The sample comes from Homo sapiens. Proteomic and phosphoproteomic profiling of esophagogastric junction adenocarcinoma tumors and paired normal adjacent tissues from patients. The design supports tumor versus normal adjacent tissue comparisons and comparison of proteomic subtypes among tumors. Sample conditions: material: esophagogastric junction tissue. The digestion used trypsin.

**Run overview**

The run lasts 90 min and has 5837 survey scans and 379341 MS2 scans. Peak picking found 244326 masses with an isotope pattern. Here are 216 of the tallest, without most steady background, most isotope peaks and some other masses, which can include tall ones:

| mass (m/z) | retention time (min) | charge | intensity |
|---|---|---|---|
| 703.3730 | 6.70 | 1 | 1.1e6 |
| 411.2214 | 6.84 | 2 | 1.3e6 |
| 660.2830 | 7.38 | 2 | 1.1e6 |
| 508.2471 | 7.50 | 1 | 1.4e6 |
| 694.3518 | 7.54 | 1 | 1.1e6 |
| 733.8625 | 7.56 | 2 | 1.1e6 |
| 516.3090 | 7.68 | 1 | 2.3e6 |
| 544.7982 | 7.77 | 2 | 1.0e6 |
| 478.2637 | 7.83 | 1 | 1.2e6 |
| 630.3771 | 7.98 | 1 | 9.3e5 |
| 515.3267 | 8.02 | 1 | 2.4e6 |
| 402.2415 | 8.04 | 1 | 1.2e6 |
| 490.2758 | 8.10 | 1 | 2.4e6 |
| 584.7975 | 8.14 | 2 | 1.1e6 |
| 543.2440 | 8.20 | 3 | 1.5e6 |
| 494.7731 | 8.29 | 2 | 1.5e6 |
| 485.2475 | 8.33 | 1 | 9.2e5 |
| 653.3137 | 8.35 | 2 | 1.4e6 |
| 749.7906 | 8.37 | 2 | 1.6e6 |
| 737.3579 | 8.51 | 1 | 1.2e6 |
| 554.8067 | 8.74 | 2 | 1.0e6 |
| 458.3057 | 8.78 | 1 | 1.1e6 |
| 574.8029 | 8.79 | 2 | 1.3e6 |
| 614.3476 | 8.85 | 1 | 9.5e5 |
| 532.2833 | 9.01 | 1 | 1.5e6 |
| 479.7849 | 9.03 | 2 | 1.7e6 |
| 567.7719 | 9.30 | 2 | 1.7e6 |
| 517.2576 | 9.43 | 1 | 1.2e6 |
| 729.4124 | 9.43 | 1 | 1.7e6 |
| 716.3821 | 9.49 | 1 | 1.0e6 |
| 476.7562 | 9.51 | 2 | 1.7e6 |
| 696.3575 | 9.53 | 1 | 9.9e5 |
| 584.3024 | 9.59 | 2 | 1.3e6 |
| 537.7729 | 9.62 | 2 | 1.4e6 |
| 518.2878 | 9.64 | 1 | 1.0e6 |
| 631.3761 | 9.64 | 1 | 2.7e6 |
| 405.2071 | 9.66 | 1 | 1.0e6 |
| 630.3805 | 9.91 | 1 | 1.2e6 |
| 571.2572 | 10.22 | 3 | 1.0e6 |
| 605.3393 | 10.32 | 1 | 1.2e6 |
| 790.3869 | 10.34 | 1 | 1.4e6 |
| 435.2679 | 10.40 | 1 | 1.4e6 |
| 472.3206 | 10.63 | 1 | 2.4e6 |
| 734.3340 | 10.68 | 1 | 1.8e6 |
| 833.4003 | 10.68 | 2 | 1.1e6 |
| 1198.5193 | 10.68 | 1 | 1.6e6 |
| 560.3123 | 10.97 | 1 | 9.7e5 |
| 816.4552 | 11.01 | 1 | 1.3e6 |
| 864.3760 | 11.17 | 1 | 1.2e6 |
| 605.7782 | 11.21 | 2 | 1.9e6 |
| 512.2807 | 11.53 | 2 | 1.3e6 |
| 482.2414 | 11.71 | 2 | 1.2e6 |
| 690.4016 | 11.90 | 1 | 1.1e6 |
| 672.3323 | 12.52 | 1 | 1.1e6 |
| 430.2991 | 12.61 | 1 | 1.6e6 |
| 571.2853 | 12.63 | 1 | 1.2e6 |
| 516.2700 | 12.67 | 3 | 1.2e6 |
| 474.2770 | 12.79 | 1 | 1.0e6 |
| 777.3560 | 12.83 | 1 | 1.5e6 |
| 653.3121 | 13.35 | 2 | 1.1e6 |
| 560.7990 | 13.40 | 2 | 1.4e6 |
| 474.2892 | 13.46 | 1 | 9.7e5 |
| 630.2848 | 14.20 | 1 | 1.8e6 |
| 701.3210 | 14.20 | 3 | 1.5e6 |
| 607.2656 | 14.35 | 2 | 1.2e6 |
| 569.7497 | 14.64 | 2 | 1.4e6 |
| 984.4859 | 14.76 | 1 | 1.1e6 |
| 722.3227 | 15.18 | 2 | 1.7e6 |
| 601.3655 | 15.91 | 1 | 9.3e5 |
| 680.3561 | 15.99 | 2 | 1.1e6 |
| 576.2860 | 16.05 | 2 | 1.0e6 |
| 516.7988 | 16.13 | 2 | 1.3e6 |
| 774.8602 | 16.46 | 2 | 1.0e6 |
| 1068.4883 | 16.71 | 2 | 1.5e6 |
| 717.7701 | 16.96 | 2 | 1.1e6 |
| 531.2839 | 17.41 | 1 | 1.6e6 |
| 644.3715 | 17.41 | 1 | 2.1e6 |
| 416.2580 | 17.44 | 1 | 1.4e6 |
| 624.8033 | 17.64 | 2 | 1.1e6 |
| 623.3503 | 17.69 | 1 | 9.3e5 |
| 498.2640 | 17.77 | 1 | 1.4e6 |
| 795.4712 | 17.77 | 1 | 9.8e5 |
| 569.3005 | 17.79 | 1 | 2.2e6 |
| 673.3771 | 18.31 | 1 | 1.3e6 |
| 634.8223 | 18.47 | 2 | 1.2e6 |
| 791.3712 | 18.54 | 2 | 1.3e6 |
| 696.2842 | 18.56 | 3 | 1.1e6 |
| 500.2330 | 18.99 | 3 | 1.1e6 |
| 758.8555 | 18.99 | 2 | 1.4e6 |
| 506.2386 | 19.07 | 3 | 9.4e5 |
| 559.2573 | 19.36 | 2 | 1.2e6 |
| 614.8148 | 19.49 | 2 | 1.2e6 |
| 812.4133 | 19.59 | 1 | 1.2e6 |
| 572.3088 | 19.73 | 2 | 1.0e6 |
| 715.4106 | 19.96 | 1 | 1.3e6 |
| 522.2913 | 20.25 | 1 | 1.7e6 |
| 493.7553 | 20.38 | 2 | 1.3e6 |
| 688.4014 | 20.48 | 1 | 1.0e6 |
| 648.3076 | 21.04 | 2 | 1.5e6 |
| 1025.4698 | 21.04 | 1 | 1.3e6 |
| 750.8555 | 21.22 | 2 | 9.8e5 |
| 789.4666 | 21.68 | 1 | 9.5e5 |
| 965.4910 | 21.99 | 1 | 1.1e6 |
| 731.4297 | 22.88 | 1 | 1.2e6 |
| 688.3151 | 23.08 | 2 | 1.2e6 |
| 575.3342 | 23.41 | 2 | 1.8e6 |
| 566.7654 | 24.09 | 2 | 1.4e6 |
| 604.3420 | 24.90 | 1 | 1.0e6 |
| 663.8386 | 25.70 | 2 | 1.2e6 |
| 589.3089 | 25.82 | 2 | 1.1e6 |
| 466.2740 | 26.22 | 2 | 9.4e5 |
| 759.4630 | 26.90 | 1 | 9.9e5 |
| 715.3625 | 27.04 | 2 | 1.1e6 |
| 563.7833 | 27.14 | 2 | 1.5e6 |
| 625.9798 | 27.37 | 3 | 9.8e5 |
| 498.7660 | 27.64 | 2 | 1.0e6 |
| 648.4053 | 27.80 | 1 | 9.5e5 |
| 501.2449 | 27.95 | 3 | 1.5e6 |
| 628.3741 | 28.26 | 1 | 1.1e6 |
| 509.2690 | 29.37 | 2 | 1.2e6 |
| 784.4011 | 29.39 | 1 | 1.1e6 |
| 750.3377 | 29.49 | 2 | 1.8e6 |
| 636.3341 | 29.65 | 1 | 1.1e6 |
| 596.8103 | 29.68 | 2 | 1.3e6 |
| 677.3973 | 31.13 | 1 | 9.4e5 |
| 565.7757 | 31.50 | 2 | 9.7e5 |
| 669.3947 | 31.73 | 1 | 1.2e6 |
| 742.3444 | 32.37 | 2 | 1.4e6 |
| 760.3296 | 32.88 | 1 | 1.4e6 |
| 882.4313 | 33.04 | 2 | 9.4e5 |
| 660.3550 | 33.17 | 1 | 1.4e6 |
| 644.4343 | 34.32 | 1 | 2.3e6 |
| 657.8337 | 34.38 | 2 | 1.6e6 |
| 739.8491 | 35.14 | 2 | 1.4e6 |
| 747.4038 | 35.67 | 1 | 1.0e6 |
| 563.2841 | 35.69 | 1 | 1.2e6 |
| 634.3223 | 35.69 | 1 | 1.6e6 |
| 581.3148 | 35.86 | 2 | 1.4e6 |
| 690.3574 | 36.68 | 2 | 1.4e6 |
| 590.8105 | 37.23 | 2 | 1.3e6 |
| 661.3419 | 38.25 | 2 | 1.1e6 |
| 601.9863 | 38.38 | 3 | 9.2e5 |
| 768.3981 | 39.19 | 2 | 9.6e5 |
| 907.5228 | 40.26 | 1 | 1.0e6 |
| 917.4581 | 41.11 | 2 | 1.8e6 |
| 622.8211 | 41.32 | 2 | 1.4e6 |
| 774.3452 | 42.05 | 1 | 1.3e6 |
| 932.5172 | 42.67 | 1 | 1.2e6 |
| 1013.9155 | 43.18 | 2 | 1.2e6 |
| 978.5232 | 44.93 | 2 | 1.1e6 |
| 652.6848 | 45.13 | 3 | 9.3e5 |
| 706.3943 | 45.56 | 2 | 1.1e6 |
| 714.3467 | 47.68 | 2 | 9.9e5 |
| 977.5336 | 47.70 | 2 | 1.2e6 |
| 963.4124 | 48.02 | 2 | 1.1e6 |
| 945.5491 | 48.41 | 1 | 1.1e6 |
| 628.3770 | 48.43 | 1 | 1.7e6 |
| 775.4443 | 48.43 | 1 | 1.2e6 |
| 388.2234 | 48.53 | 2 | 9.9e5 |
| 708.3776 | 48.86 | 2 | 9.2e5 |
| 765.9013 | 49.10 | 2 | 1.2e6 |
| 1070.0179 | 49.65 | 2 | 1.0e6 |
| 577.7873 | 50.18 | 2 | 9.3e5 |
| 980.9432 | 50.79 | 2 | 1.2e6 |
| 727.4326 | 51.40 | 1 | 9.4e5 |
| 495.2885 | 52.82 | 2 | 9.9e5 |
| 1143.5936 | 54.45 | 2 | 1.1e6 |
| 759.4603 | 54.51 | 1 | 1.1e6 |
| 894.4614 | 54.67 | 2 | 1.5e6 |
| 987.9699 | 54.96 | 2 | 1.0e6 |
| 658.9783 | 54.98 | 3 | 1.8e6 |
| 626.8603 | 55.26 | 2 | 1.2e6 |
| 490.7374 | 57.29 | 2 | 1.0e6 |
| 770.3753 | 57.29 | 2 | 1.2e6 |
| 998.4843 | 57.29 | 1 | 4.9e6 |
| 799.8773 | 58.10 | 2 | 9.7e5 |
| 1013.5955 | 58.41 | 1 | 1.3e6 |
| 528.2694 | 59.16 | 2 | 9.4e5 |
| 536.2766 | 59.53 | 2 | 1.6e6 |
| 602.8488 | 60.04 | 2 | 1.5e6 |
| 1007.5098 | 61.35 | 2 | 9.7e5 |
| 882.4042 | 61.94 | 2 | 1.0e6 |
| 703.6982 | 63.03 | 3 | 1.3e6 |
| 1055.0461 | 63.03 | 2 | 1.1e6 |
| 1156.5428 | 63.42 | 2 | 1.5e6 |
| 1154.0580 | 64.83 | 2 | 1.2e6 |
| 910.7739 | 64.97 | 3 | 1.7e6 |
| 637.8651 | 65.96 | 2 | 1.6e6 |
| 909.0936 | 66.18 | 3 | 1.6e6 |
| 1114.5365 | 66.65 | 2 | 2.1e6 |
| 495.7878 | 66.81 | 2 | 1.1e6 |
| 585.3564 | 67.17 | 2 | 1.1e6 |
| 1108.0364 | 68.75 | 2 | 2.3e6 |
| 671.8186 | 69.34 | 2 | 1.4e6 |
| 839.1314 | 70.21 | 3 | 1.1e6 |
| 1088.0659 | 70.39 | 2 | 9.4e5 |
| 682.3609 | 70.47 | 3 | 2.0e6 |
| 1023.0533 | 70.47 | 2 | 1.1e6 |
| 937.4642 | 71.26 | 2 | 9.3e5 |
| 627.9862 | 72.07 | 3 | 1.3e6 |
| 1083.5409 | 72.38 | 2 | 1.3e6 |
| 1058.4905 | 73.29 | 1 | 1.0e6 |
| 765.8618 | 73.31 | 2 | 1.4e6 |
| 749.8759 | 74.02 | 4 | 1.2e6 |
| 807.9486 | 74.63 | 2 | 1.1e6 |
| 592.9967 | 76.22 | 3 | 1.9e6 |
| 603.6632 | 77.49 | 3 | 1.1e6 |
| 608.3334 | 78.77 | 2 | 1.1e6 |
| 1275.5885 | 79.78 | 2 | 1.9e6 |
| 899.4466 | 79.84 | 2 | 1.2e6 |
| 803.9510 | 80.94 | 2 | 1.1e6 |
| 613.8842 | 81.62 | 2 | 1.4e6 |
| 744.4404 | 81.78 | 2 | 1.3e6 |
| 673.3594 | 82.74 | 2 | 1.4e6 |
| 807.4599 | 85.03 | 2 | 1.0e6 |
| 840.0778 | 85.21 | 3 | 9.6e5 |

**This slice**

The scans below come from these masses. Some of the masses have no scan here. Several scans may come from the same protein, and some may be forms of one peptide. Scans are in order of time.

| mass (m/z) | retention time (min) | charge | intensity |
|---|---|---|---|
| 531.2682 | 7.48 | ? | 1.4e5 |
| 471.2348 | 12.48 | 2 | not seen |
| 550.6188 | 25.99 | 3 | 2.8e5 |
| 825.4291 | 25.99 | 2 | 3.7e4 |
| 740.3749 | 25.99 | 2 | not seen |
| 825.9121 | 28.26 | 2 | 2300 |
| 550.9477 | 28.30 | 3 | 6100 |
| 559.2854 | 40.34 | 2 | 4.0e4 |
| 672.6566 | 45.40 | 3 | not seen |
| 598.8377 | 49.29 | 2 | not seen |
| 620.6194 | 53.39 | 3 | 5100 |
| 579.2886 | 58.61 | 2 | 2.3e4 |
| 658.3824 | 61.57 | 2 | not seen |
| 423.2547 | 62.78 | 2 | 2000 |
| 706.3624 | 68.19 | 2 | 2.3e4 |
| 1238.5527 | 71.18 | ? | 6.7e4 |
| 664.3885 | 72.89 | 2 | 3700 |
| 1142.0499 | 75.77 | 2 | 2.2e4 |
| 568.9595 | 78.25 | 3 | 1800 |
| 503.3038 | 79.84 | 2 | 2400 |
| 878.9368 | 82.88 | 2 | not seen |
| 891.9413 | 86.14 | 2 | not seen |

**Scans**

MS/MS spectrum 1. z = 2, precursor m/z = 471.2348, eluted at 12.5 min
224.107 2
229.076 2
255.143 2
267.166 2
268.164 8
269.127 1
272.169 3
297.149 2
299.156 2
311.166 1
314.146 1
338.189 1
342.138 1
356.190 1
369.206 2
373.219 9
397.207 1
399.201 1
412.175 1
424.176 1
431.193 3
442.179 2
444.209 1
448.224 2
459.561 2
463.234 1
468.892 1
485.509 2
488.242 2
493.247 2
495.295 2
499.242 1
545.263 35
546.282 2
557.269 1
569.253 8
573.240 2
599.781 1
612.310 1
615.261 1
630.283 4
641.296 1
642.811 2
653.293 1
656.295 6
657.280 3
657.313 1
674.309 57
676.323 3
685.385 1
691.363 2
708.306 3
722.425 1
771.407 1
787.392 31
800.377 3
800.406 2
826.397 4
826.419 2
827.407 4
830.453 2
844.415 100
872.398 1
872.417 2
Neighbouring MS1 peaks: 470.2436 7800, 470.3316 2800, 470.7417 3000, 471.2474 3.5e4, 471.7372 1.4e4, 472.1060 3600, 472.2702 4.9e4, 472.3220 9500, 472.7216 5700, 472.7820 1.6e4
Peak assignments:
272.169  y2 +PR
373.219  y3 +T
488.242  y4 +D
545.263  y5 +G
674.309  y6 +E
787.392  y7 +I
844.415  y8 +G
268.164  b3 +PGI
397.207  b4 +E
569.253  b6 +GD
255.143  y2-NH3
356.190  y3-NH3
656.295  y6-H2O
657.280  y6-NH3
826.397  y8-H2O
827.407  y8-H2O 13C
Proposed sequence: PGIEGDTPR
Confidence: 99%

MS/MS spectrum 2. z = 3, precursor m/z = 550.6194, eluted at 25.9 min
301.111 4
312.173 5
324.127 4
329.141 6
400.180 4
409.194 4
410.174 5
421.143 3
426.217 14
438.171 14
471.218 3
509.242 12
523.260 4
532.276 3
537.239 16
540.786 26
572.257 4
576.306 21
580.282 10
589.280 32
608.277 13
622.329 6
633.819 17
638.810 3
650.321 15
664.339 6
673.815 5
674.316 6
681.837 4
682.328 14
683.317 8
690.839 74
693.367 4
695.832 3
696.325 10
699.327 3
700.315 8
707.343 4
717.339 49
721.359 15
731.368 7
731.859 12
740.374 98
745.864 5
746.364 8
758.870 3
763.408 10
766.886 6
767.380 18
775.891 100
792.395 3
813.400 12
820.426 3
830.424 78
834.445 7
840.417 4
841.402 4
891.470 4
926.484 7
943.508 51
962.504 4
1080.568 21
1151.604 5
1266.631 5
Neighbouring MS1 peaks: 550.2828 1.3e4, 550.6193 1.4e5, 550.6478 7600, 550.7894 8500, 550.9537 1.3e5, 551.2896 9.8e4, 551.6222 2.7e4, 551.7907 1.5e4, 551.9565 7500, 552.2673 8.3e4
Peak assignments:
312.173  y2 +HR
426.217  y3 +N
589.280  y4 +Y
717.339  y5 +Q
830.424  y6 +L
943.508  y7 +L
1080.568  y8 +H
540.786  y8^2
1151.604  y9 +A
576.306  y9^2
1266.631  y10 +D
633.819  y10^2
690.839  y11^2 +N
740.374  y12^2 +V
775.891  y13^2 +A
707.343  b7
820.426  b8 +L
409.194  y3-NH3
572.257  y4-NH3
700.315  y5-NH3
813.400  y6-NH3
926.484  y7-NH3
532.276  y8-NH3^2
681.837  y11-H2O^2
682.328  y11-NH3^2
731.368  y12-H2O^2
731.859  y12-NH3^2
766.886  y13-H2O^2
767.380  y13-NH3^2
301.111  int NDA
324.127  int DAH
400.180  int AVND
438.171  int NDAH
Proposed sequence: VAVNDAHLLQYNHR
Confidence: 99%

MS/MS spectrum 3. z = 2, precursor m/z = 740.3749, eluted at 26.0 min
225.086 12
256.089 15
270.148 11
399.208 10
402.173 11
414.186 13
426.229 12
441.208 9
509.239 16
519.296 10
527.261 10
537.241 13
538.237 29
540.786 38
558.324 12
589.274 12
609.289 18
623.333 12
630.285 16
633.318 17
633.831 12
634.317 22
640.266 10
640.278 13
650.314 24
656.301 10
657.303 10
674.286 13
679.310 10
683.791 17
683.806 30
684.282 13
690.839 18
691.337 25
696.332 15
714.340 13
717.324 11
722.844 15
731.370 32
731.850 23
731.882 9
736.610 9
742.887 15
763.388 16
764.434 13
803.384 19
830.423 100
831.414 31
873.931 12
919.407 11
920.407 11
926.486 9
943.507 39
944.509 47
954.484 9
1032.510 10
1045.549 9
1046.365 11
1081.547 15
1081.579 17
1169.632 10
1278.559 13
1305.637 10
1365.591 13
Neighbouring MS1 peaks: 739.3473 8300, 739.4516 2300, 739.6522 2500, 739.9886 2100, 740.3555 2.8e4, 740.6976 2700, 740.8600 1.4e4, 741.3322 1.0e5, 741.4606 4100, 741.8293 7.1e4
Compared with scan 2, the neutral mass is about 170.10 Da lighter. The peaks in common include that scan's y4, y6, y7, y8^2, y10^2 and y11^2. Shifted by that mass: that scan's b7 to 537.241 (b5 here), b8 to 650.314 (b6 here).
Peak assignments:
426.229  y3 +NHR
589.274  y4 +Y
830.423  y6 +LQ
943.507  y7 +L
540.786  y8^2 +H
633.831  y10^2 +DA
690.839  y11^2 +N
537.241  b5
650.314  b6 +L
1305.637  b11
926.486  y7-NH3
731.370  precursor-H2O^2
731.850  precursor-NH3^2
691.337  y11^2 13C
Proposed sequence: VNDAHLLQYNHR
Confidence: 99%

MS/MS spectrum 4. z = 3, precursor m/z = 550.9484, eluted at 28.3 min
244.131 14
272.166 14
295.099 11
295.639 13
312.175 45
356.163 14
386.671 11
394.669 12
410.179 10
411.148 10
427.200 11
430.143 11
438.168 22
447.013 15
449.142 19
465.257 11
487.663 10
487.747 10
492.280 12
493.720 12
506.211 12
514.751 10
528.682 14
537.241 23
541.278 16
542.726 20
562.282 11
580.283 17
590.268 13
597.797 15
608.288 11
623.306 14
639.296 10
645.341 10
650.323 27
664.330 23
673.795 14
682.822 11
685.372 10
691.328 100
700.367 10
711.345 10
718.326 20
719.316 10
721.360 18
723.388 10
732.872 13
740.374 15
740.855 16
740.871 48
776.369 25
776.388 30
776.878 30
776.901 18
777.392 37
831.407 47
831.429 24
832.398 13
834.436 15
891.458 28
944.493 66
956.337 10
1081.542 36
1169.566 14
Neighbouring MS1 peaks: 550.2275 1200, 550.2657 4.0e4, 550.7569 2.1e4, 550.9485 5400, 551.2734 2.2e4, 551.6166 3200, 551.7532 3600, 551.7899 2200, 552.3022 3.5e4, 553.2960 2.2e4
Compared with scan 2, the neutral mass is about 0.99 Da heavier. Recurring here: that scan's y2. Moved by the same mass: that scan's y3 to 427.200, y4 to 590.268, y5 to 718.326, y6 to 831.407, y7 to 944.493.
Peak assignments:
312.175  y2 +HR
427.200  y3 +N(deam)
590.268  y4 +Y
295.639  y4^2
718.326  y5 +Q
831.407  y6 +L
944.493  y7 +L
1081.542  y8 +H
541.278  y8^2
691.328  y11^2 +NDA
740.871  y12^2 +V
776.388  y13^2 +A
410.179  y3-NH3
682.822  y11-NH3^2
Proposed sequence: VAVNDAHLLQYN(deam)HR
Confidence: 99%

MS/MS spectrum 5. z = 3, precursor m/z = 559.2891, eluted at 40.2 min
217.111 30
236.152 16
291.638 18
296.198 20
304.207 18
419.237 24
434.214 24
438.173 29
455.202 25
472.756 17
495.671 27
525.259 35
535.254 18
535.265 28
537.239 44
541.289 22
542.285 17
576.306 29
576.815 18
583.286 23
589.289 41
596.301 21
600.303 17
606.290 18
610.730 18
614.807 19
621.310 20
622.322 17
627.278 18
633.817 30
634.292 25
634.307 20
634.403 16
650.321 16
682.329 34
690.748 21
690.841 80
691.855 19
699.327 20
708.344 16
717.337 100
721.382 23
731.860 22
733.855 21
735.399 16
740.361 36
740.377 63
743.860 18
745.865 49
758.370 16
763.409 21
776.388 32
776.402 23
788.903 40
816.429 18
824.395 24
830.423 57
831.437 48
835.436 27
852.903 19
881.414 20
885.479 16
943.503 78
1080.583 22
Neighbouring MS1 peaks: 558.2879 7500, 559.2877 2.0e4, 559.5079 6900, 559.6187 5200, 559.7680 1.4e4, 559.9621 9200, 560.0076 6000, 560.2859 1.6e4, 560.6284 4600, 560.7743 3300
Against scan 2, the neutral mass is about 26.01 Da heavier. Shared peaks include scan 2's y5, y6, y7, y8, y9^2, y10^2, y11^2 and y12^2.
Peak assignments:
589.289  y4
717.337  y5 +Q
830.423  y6 +L
943.503  y7 +L
1080.583  y8 +H
576.306  y9^2 +A
633.817  y10^2 +D
690.841  y11^2 +N
740.377  y12^2 +V
296.198  b3 +(+26)-VAV
525.259  b5 +ND
596.301  b6 +A
682.329  y11-NH3^2
731.860  y12-NH3^2
438.173  int NDAH
Proposed sequence: (+26)-VAVNDAHLLQYNHR
Confidence: 65%

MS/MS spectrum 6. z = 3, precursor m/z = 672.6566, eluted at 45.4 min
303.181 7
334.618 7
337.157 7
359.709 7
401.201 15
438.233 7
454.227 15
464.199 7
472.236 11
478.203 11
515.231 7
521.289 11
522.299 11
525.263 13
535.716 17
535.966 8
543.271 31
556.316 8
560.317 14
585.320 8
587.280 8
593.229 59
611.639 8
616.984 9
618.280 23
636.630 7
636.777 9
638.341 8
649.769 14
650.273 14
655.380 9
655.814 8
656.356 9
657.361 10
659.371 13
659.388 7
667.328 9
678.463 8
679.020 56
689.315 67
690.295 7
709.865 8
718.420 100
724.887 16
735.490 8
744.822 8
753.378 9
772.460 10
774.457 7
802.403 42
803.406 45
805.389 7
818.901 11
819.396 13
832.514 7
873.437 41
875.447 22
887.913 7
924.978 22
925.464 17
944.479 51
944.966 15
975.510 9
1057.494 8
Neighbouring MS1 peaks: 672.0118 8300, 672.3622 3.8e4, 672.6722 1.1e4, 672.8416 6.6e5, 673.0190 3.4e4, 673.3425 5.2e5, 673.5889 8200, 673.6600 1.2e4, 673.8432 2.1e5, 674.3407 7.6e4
Peak assignments:
522.299  y4
718.420  y6 +PV
359.709  y6^2
515.231  b4
478.203  b8^2
535.716  b9^2 +D
593.229  b10^2 +D
649.769  b11^2 +L
587.280  y10-NH3^2
655.814  y11-NH3^2
650.273  b11^2 13C
Proposed sequence: RGWDSSHEDDLPVYLAR
Confidence: 70%

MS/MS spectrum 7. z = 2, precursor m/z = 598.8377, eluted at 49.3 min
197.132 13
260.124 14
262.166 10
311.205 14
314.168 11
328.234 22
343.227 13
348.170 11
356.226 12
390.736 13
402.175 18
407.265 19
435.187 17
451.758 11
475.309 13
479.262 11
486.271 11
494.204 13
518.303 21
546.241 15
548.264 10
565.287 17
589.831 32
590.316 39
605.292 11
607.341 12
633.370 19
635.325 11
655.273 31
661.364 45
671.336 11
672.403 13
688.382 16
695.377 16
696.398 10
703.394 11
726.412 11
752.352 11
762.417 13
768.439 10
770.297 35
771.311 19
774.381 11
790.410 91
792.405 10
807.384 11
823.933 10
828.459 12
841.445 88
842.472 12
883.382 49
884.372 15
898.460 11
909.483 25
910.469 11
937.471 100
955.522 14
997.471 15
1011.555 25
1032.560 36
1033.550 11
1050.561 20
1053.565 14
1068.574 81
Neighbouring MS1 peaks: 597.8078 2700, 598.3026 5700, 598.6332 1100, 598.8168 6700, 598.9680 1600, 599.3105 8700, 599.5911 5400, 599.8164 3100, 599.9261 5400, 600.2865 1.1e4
Peak assignments:
407.265  y3 +FLK
607.341  y5 +AE
841.445  y7 +FS
1011.555  y9 +GI
1068.574  y10 +G
356.226  b4
661.364  b7 +FSA
790.410  b8 +E
937.471  b9 +F
1050.561  b10 +L
518.303  y4-H2O
486.271  b5-NH3
1032.560  b10-H2O
1033.550  b10-NH3
328.234  a4
633.370  a7
762.417  a8
909.483  a9
589.831  precursor-H2O^2
590.316  precursor-NH3^2
435.187  int FSAE
Proposed sequence: KGGIFSAEFLK
Confidence: 99%

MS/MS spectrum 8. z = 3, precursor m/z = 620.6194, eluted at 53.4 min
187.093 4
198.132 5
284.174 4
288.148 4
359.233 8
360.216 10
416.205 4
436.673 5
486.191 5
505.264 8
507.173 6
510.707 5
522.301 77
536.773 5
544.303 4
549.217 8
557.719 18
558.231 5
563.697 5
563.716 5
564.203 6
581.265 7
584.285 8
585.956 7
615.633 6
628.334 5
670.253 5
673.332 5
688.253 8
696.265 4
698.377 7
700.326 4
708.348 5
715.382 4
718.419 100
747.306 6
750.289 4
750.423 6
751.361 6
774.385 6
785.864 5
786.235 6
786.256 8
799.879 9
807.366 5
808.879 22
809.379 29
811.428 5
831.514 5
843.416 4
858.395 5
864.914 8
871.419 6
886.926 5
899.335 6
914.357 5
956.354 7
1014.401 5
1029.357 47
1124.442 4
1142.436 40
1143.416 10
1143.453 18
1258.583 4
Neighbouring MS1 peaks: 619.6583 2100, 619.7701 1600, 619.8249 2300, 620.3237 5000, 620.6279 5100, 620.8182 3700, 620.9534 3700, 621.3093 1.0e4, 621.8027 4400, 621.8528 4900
Peak assignments:
522.301  y4
718.419  y6 +PV
831.514  y7 +L
751.361  y13^2
808.879  y14^2 +D
670.253  b6
1029.357  b9 +EDD
1142.436  b10 +L
799.879  y14-H2O^2
1124.442  b10-H2O
809.379  y14^2 13C
Proposed sequence: GWDSSHEDDLPVYLAR
Confidence: 90%

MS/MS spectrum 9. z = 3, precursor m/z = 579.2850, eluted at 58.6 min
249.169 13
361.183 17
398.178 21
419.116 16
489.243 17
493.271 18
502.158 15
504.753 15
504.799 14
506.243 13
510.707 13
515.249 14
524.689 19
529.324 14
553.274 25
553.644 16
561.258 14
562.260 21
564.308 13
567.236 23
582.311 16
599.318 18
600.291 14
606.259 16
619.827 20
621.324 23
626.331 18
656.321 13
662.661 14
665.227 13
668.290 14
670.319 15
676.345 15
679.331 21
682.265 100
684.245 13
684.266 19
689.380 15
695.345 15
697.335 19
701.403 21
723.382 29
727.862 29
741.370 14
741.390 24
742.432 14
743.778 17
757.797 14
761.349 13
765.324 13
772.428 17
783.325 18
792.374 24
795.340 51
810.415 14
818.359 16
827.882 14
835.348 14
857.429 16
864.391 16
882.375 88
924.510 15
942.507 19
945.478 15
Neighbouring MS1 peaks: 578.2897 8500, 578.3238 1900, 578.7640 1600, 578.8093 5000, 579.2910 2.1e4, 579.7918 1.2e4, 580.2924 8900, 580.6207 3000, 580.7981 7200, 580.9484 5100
Peak assignments:
567.236  y4
682.265  y5 +D
795.340  y6 +L
398.178  y6^2
882.375  y7 +S
493.271  b4
741.390  b6 +FT
665.227  y5-NH3
723.382  b6-H2O
Proposed sequence: LIHEFTISLDTC(cam)MR
Confidence: 90%

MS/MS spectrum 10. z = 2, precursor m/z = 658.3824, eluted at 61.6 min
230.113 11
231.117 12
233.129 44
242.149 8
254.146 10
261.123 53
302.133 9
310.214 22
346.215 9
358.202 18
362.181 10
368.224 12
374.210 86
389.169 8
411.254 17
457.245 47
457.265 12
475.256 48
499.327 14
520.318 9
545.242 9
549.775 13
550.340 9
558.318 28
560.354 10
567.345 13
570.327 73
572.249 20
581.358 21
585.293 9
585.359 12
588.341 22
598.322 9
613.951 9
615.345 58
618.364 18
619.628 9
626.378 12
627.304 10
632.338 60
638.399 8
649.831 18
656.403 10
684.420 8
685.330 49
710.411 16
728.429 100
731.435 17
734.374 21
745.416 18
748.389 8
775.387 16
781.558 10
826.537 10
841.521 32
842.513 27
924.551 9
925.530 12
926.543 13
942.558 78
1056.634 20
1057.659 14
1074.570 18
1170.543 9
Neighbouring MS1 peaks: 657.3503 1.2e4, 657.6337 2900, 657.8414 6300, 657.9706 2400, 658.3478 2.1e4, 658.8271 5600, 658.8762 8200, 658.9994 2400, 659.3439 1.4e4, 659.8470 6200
Peak assignments:
230.113  y2 +PN
358.202  y3 +K
558.318  y5 +TV
615.345  y6 +G
728.429  y7 +L
841.521  y8 +I
942.558  y9 +T
261.123  b2 +M(ox)L
374.210  b3 +I
475.256  b4 +T
588.341  b5 +I
598.322  y6-NH3
710.411  y7-H2O
924.551  y9-H2O
925.530  y9-NH3
310.214  b3-CH4SO
457.245  b4-H2O
570.327  b5-H2O
233.129  a2
346.215  a3
Proposed sequence: M(ox)LITILGTVKPN
Confidence: 99%

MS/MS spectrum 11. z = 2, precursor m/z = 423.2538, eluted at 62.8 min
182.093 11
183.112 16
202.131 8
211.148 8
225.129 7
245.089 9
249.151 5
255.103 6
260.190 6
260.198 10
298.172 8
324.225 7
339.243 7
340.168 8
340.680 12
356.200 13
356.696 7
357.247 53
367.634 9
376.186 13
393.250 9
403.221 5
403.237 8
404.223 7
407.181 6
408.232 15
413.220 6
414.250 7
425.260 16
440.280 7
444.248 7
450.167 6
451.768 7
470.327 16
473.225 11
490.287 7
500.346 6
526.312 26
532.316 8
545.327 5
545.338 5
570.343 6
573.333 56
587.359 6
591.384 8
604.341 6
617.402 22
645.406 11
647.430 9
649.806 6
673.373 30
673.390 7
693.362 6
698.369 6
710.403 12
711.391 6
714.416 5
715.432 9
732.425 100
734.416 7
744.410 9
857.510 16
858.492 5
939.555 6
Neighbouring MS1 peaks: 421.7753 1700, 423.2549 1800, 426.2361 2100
Peak assignments:
260.198  y2 +LK
357.247  y3 +P
470.327  y4 +L
617.402  y5 +F
732.425  y6 +D
376.186  b3 +LDF
714.416  y6-H2O
414.250  precursor-H2O^2
324.225  int LPL
Proposed sequence: LDFLPLK
Confidence: 90%

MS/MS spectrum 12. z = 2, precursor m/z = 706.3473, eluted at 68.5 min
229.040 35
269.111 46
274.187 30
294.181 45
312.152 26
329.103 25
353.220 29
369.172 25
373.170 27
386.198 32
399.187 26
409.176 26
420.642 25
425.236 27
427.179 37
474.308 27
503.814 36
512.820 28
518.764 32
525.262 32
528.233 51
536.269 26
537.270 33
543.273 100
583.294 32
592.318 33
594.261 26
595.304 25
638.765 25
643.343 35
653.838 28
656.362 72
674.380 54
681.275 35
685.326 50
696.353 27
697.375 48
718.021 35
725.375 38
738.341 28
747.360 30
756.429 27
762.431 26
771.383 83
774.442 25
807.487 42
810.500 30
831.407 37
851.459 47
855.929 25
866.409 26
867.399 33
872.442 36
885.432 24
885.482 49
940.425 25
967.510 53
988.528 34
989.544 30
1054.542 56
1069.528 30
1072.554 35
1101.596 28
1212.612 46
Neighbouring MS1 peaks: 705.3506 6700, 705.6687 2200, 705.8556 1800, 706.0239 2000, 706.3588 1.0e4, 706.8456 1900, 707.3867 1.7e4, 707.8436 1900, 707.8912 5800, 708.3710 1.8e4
Peak assignments:
269.111  y2 +SY
427.179  y4 +SA
528.233  y5 +T
543.273  b6
656.362  b7 +I
771.383  b8 +D
1072.554  b11 +LTS
409.176  y4-H2O
353.220  b4-H2O
525.262  b6-H2O
967.510  b10-H2O
1054.542  b11-H2O
1212.612  b13-H2O
373.170  int ISGD
Proposed sequence: LGISGDIDLTSASY
Confidence: 99%

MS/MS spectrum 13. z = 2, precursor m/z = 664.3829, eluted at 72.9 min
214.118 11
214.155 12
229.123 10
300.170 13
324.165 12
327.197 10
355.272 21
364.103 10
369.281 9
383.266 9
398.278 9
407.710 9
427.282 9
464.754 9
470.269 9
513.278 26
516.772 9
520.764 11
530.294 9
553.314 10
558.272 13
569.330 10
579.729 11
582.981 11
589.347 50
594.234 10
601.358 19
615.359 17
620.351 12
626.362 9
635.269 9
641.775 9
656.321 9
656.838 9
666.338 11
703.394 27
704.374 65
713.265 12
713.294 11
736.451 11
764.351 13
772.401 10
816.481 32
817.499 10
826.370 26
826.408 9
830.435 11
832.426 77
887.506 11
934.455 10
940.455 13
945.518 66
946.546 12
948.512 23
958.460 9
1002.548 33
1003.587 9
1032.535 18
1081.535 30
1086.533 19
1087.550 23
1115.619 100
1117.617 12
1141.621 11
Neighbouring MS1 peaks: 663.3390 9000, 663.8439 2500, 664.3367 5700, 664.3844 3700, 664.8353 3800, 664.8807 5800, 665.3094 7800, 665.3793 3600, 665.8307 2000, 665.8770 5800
Peak assignments:
589.347  y5
704.374  y6 +D
832.426  y7 +Q
945.518  y8 +L
1115.619  y10 +GI
383.266  b4
407.710  y7-H2O^2
464.754  y8-NH3^2
355.272  a4
Proposed sequence: VIGILQDGFPIR
Confidence: 90%

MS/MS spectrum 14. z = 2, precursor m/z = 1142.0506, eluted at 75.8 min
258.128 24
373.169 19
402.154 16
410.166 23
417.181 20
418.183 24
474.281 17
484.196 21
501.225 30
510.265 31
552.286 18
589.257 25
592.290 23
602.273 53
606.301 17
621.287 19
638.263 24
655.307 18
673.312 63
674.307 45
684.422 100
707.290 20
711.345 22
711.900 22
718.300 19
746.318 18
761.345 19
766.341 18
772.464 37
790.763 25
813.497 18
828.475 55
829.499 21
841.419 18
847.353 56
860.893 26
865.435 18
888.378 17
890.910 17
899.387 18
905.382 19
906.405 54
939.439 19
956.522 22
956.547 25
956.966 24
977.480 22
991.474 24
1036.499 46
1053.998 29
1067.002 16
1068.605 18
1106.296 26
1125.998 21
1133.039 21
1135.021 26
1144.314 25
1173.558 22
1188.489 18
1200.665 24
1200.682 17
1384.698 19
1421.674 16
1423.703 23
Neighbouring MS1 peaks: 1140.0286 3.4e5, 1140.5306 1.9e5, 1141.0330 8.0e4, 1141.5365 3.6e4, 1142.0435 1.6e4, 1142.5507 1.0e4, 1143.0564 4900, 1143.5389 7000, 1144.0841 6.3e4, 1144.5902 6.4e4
Peak assignments:
474.281  y4
684.422  y6 +PL
828.475  y8 +GS
956.547  y9 +Q
1200.665  y11 +ML
841.419  y15^2
373.169  b4
501.225  b5 +Q
602.273  b6 +T
673.312  b7 +A
1053.998  y19-H2O^2
484.196  b5-NH3
655.307  b7-H2O
905.382  b9-H2O
1133.039  precursor-H2O^2
Proposed sequence: TGDVQTASYC(cam)MLQGSPLDVLK
Confidence: 90%

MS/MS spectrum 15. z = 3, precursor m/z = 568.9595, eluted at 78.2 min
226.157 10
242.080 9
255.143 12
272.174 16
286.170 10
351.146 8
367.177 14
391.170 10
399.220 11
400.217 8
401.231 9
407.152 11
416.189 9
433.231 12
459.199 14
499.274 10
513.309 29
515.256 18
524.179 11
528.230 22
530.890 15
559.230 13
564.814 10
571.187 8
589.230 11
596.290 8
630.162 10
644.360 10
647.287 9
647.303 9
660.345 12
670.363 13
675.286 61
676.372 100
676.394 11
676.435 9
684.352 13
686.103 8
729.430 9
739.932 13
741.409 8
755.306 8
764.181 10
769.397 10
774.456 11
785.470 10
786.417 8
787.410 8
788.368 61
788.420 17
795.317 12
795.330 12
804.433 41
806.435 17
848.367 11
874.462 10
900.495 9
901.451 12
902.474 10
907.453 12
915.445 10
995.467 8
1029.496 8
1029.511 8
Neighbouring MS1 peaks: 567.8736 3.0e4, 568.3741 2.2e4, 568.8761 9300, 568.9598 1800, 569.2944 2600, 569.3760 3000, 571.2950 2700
Peak assignments:
272.174  y2 +PR
513.309  y4 +LQ
676.372  y5 +Y
804.433  y6 +Q
675.286  b5
788.368  b6 +L
901.451  b7 +L
1029.511  b8 +Q
515.256  b8^2
255.143  y2-NH3
787.410  y6-NH3
900.495  y7-NH3
647.287  a5
Proposed sequence: NFEHFLLQYLQPR
Confidence: 99%

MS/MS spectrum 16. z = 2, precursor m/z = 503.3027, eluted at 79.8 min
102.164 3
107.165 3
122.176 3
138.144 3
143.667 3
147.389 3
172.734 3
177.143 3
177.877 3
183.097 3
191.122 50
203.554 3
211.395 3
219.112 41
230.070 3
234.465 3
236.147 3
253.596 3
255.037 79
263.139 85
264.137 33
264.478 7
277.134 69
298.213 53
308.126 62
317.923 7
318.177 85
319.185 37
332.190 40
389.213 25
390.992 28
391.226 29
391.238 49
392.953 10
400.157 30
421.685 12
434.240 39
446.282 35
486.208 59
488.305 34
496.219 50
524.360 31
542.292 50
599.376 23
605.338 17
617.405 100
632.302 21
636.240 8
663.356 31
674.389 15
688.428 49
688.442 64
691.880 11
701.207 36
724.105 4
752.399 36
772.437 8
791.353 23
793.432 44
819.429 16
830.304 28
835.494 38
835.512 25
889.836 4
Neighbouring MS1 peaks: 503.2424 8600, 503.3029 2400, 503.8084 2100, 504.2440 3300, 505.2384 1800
Peak assignments:
263.139  y2 +PF
391.238  y3 +K
617.405  y5 +II
688.442  y6 +A
835.512  y7 +F
318.177  b3 +GIF
298.213  int AII
Proposed sequence: GIFAIIKPF
Confidence: 95%

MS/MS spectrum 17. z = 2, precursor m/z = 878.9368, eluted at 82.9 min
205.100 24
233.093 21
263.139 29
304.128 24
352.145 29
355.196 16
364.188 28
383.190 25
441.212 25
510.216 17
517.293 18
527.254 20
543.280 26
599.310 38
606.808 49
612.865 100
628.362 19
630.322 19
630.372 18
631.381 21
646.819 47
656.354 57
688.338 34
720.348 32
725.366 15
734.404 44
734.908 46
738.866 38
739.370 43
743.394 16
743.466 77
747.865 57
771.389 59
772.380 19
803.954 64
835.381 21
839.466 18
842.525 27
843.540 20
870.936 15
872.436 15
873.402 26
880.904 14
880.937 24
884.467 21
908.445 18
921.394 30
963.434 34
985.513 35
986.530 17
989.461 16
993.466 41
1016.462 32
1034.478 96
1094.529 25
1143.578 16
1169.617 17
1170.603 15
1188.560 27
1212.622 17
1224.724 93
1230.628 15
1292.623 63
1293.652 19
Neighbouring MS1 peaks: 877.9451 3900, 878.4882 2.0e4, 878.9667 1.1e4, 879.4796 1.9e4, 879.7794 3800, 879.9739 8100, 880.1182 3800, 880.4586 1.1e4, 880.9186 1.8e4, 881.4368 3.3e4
Against scan 12, this peptide measures about 345.18 Da heavier. Shared peaks include that scan's b6, b7 and b8. Moved by the same mass: that scan's y5 to 873.402 (y8 here).
Peak assignments:
263.139  y2 +MI
364.188  y3 +T
527.254  y4 +Y
873.402  y8
543.280  b6
656.354  b7 +I
771.389  b8 +D
884.467  b9 +L
985.513  b10 +T
1143.578  b12 +SA
1230.628  b13 +S
1212.622  b13-H2O
628.362  a7
743.394  a8
Proposed sequence: LGISGDIDLTSASYTMI
Confidence: 99%

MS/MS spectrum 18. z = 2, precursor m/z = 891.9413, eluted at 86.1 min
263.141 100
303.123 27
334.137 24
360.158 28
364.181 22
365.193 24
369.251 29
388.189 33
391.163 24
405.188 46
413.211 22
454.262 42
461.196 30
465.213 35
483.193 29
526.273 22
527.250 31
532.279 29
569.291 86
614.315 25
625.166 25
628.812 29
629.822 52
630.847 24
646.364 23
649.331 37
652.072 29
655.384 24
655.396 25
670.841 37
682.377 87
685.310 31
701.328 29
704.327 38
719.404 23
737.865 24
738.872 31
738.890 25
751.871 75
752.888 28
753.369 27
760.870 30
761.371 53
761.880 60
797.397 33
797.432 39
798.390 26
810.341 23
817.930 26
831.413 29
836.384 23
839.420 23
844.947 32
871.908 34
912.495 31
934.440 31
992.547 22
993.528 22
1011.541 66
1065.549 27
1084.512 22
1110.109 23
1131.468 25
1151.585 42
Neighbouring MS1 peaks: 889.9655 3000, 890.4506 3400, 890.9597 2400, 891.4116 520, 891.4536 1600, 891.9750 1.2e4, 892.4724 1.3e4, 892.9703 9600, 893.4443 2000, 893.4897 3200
Against scan 17, the neutral mass is about 26.01 Da heavier. Shared peaks include scan 17's y2 and y4. Moved by the same mass: that scan's b6 to 569.291, b7 to 682.377, b8 to 797.397, b10 to 1011.541.
Peak assignments:
263.141  y2 +MI
527.250  y4 +YT
685.310  y6 +AS
454.262  b5
569.291  b6 +D
682.377  b7 +I
797.397  b8 +D
1011.541  b10 +LT
993.528  b10-H2O
1151.585  b12-H2O
Proposed sequence: (+26)-LGISGDIDLTSASYTMI
Confidence: 80%

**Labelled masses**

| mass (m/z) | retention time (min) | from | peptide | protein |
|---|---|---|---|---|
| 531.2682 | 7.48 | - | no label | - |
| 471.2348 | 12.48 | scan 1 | PGIEGDTPR | DPYSL3 |
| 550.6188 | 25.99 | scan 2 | VAVNDAHLLQYNHR | LGALS3 |
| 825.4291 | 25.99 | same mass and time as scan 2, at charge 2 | VAVNDAHLLQYNHR | LGALS3 |
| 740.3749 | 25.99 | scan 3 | VNDAHLLQYNHR | LGALS3 |
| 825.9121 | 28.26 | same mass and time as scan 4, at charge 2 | VAVNDAHLLQYN(deam)HR | LGALS3 |
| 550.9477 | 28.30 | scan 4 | VAVNDAHLLQYN(deam)HR | LGALS3 |
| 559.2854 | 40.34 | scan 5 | (+26)-VAVNDAHLLQYNHR (uncertain) | LGALS3, if the peptide is right |
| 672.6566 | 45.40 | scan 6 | RGWDSSHEDDLPVYLAR (uncertain) | DPYSL3, if the peptide is right |
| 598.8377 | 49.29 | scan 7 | KGGIFSAEFLK | BNIP3L (or a close relative) |
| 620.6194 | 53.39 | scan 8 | GWDSSHEDDLPVYLAR | DPYSL3 |
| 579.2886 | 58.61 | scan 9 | LIHEFTISLDTC(cam)MR | AP4E1 |
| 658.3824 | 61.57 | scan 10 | M(ox)LITILGTVKPN | LGALS3 |
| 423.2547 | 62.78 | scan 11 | LDFLPLK | ZFAND2B |
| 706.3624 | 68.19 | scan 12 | LGISGDIDLTSASY | LGALS3 |
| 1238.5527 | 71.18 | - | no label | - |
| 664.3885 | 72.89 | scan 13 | VIGILQDGFPIR | TTPAL |
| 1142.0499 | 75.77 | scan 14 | TGDVQTASYC(cam)MLQGSPLDVLK | MIOS |
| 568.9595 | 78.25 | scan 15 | NFEHFLLQYLQPR | TRMU |
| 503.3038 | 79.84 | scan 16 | GIFAIIKPF | TTPAL |
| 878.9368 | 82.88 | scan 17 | LGISGDIDLTSASYTMI | LGALS3 |
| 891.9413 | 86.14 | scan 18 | (+26)-LGISGDIDLTSASYTMI (uncertain) | LGALS3, if the peptide is right |

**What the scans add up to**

- Scans 1 and 8: 2 peptides of Isoform LCRMP-4 of Dihydropyrimidinase-related protein 3 (DPYSL3, Q14195-2). These scans cover residues 7-22 and 79-87 of its 684 residues. Scan 6 may belong here too.
- Scans 2, 3, 4, 10, 12 and 17: 5 peptides of Galectin-3 (LGALS3, P17931). These scans cover residues 130-141, 211-224 and 234-250 of its 250 residues. Scans 5 and 18 may belong here too.
- Scans 13 and 16: 2 peptides of Alpha-tocopherol transfer protein-like (TTPAL, Q9BTX7). These scans cover residues 208-219 and 234-242 of its 342 residues.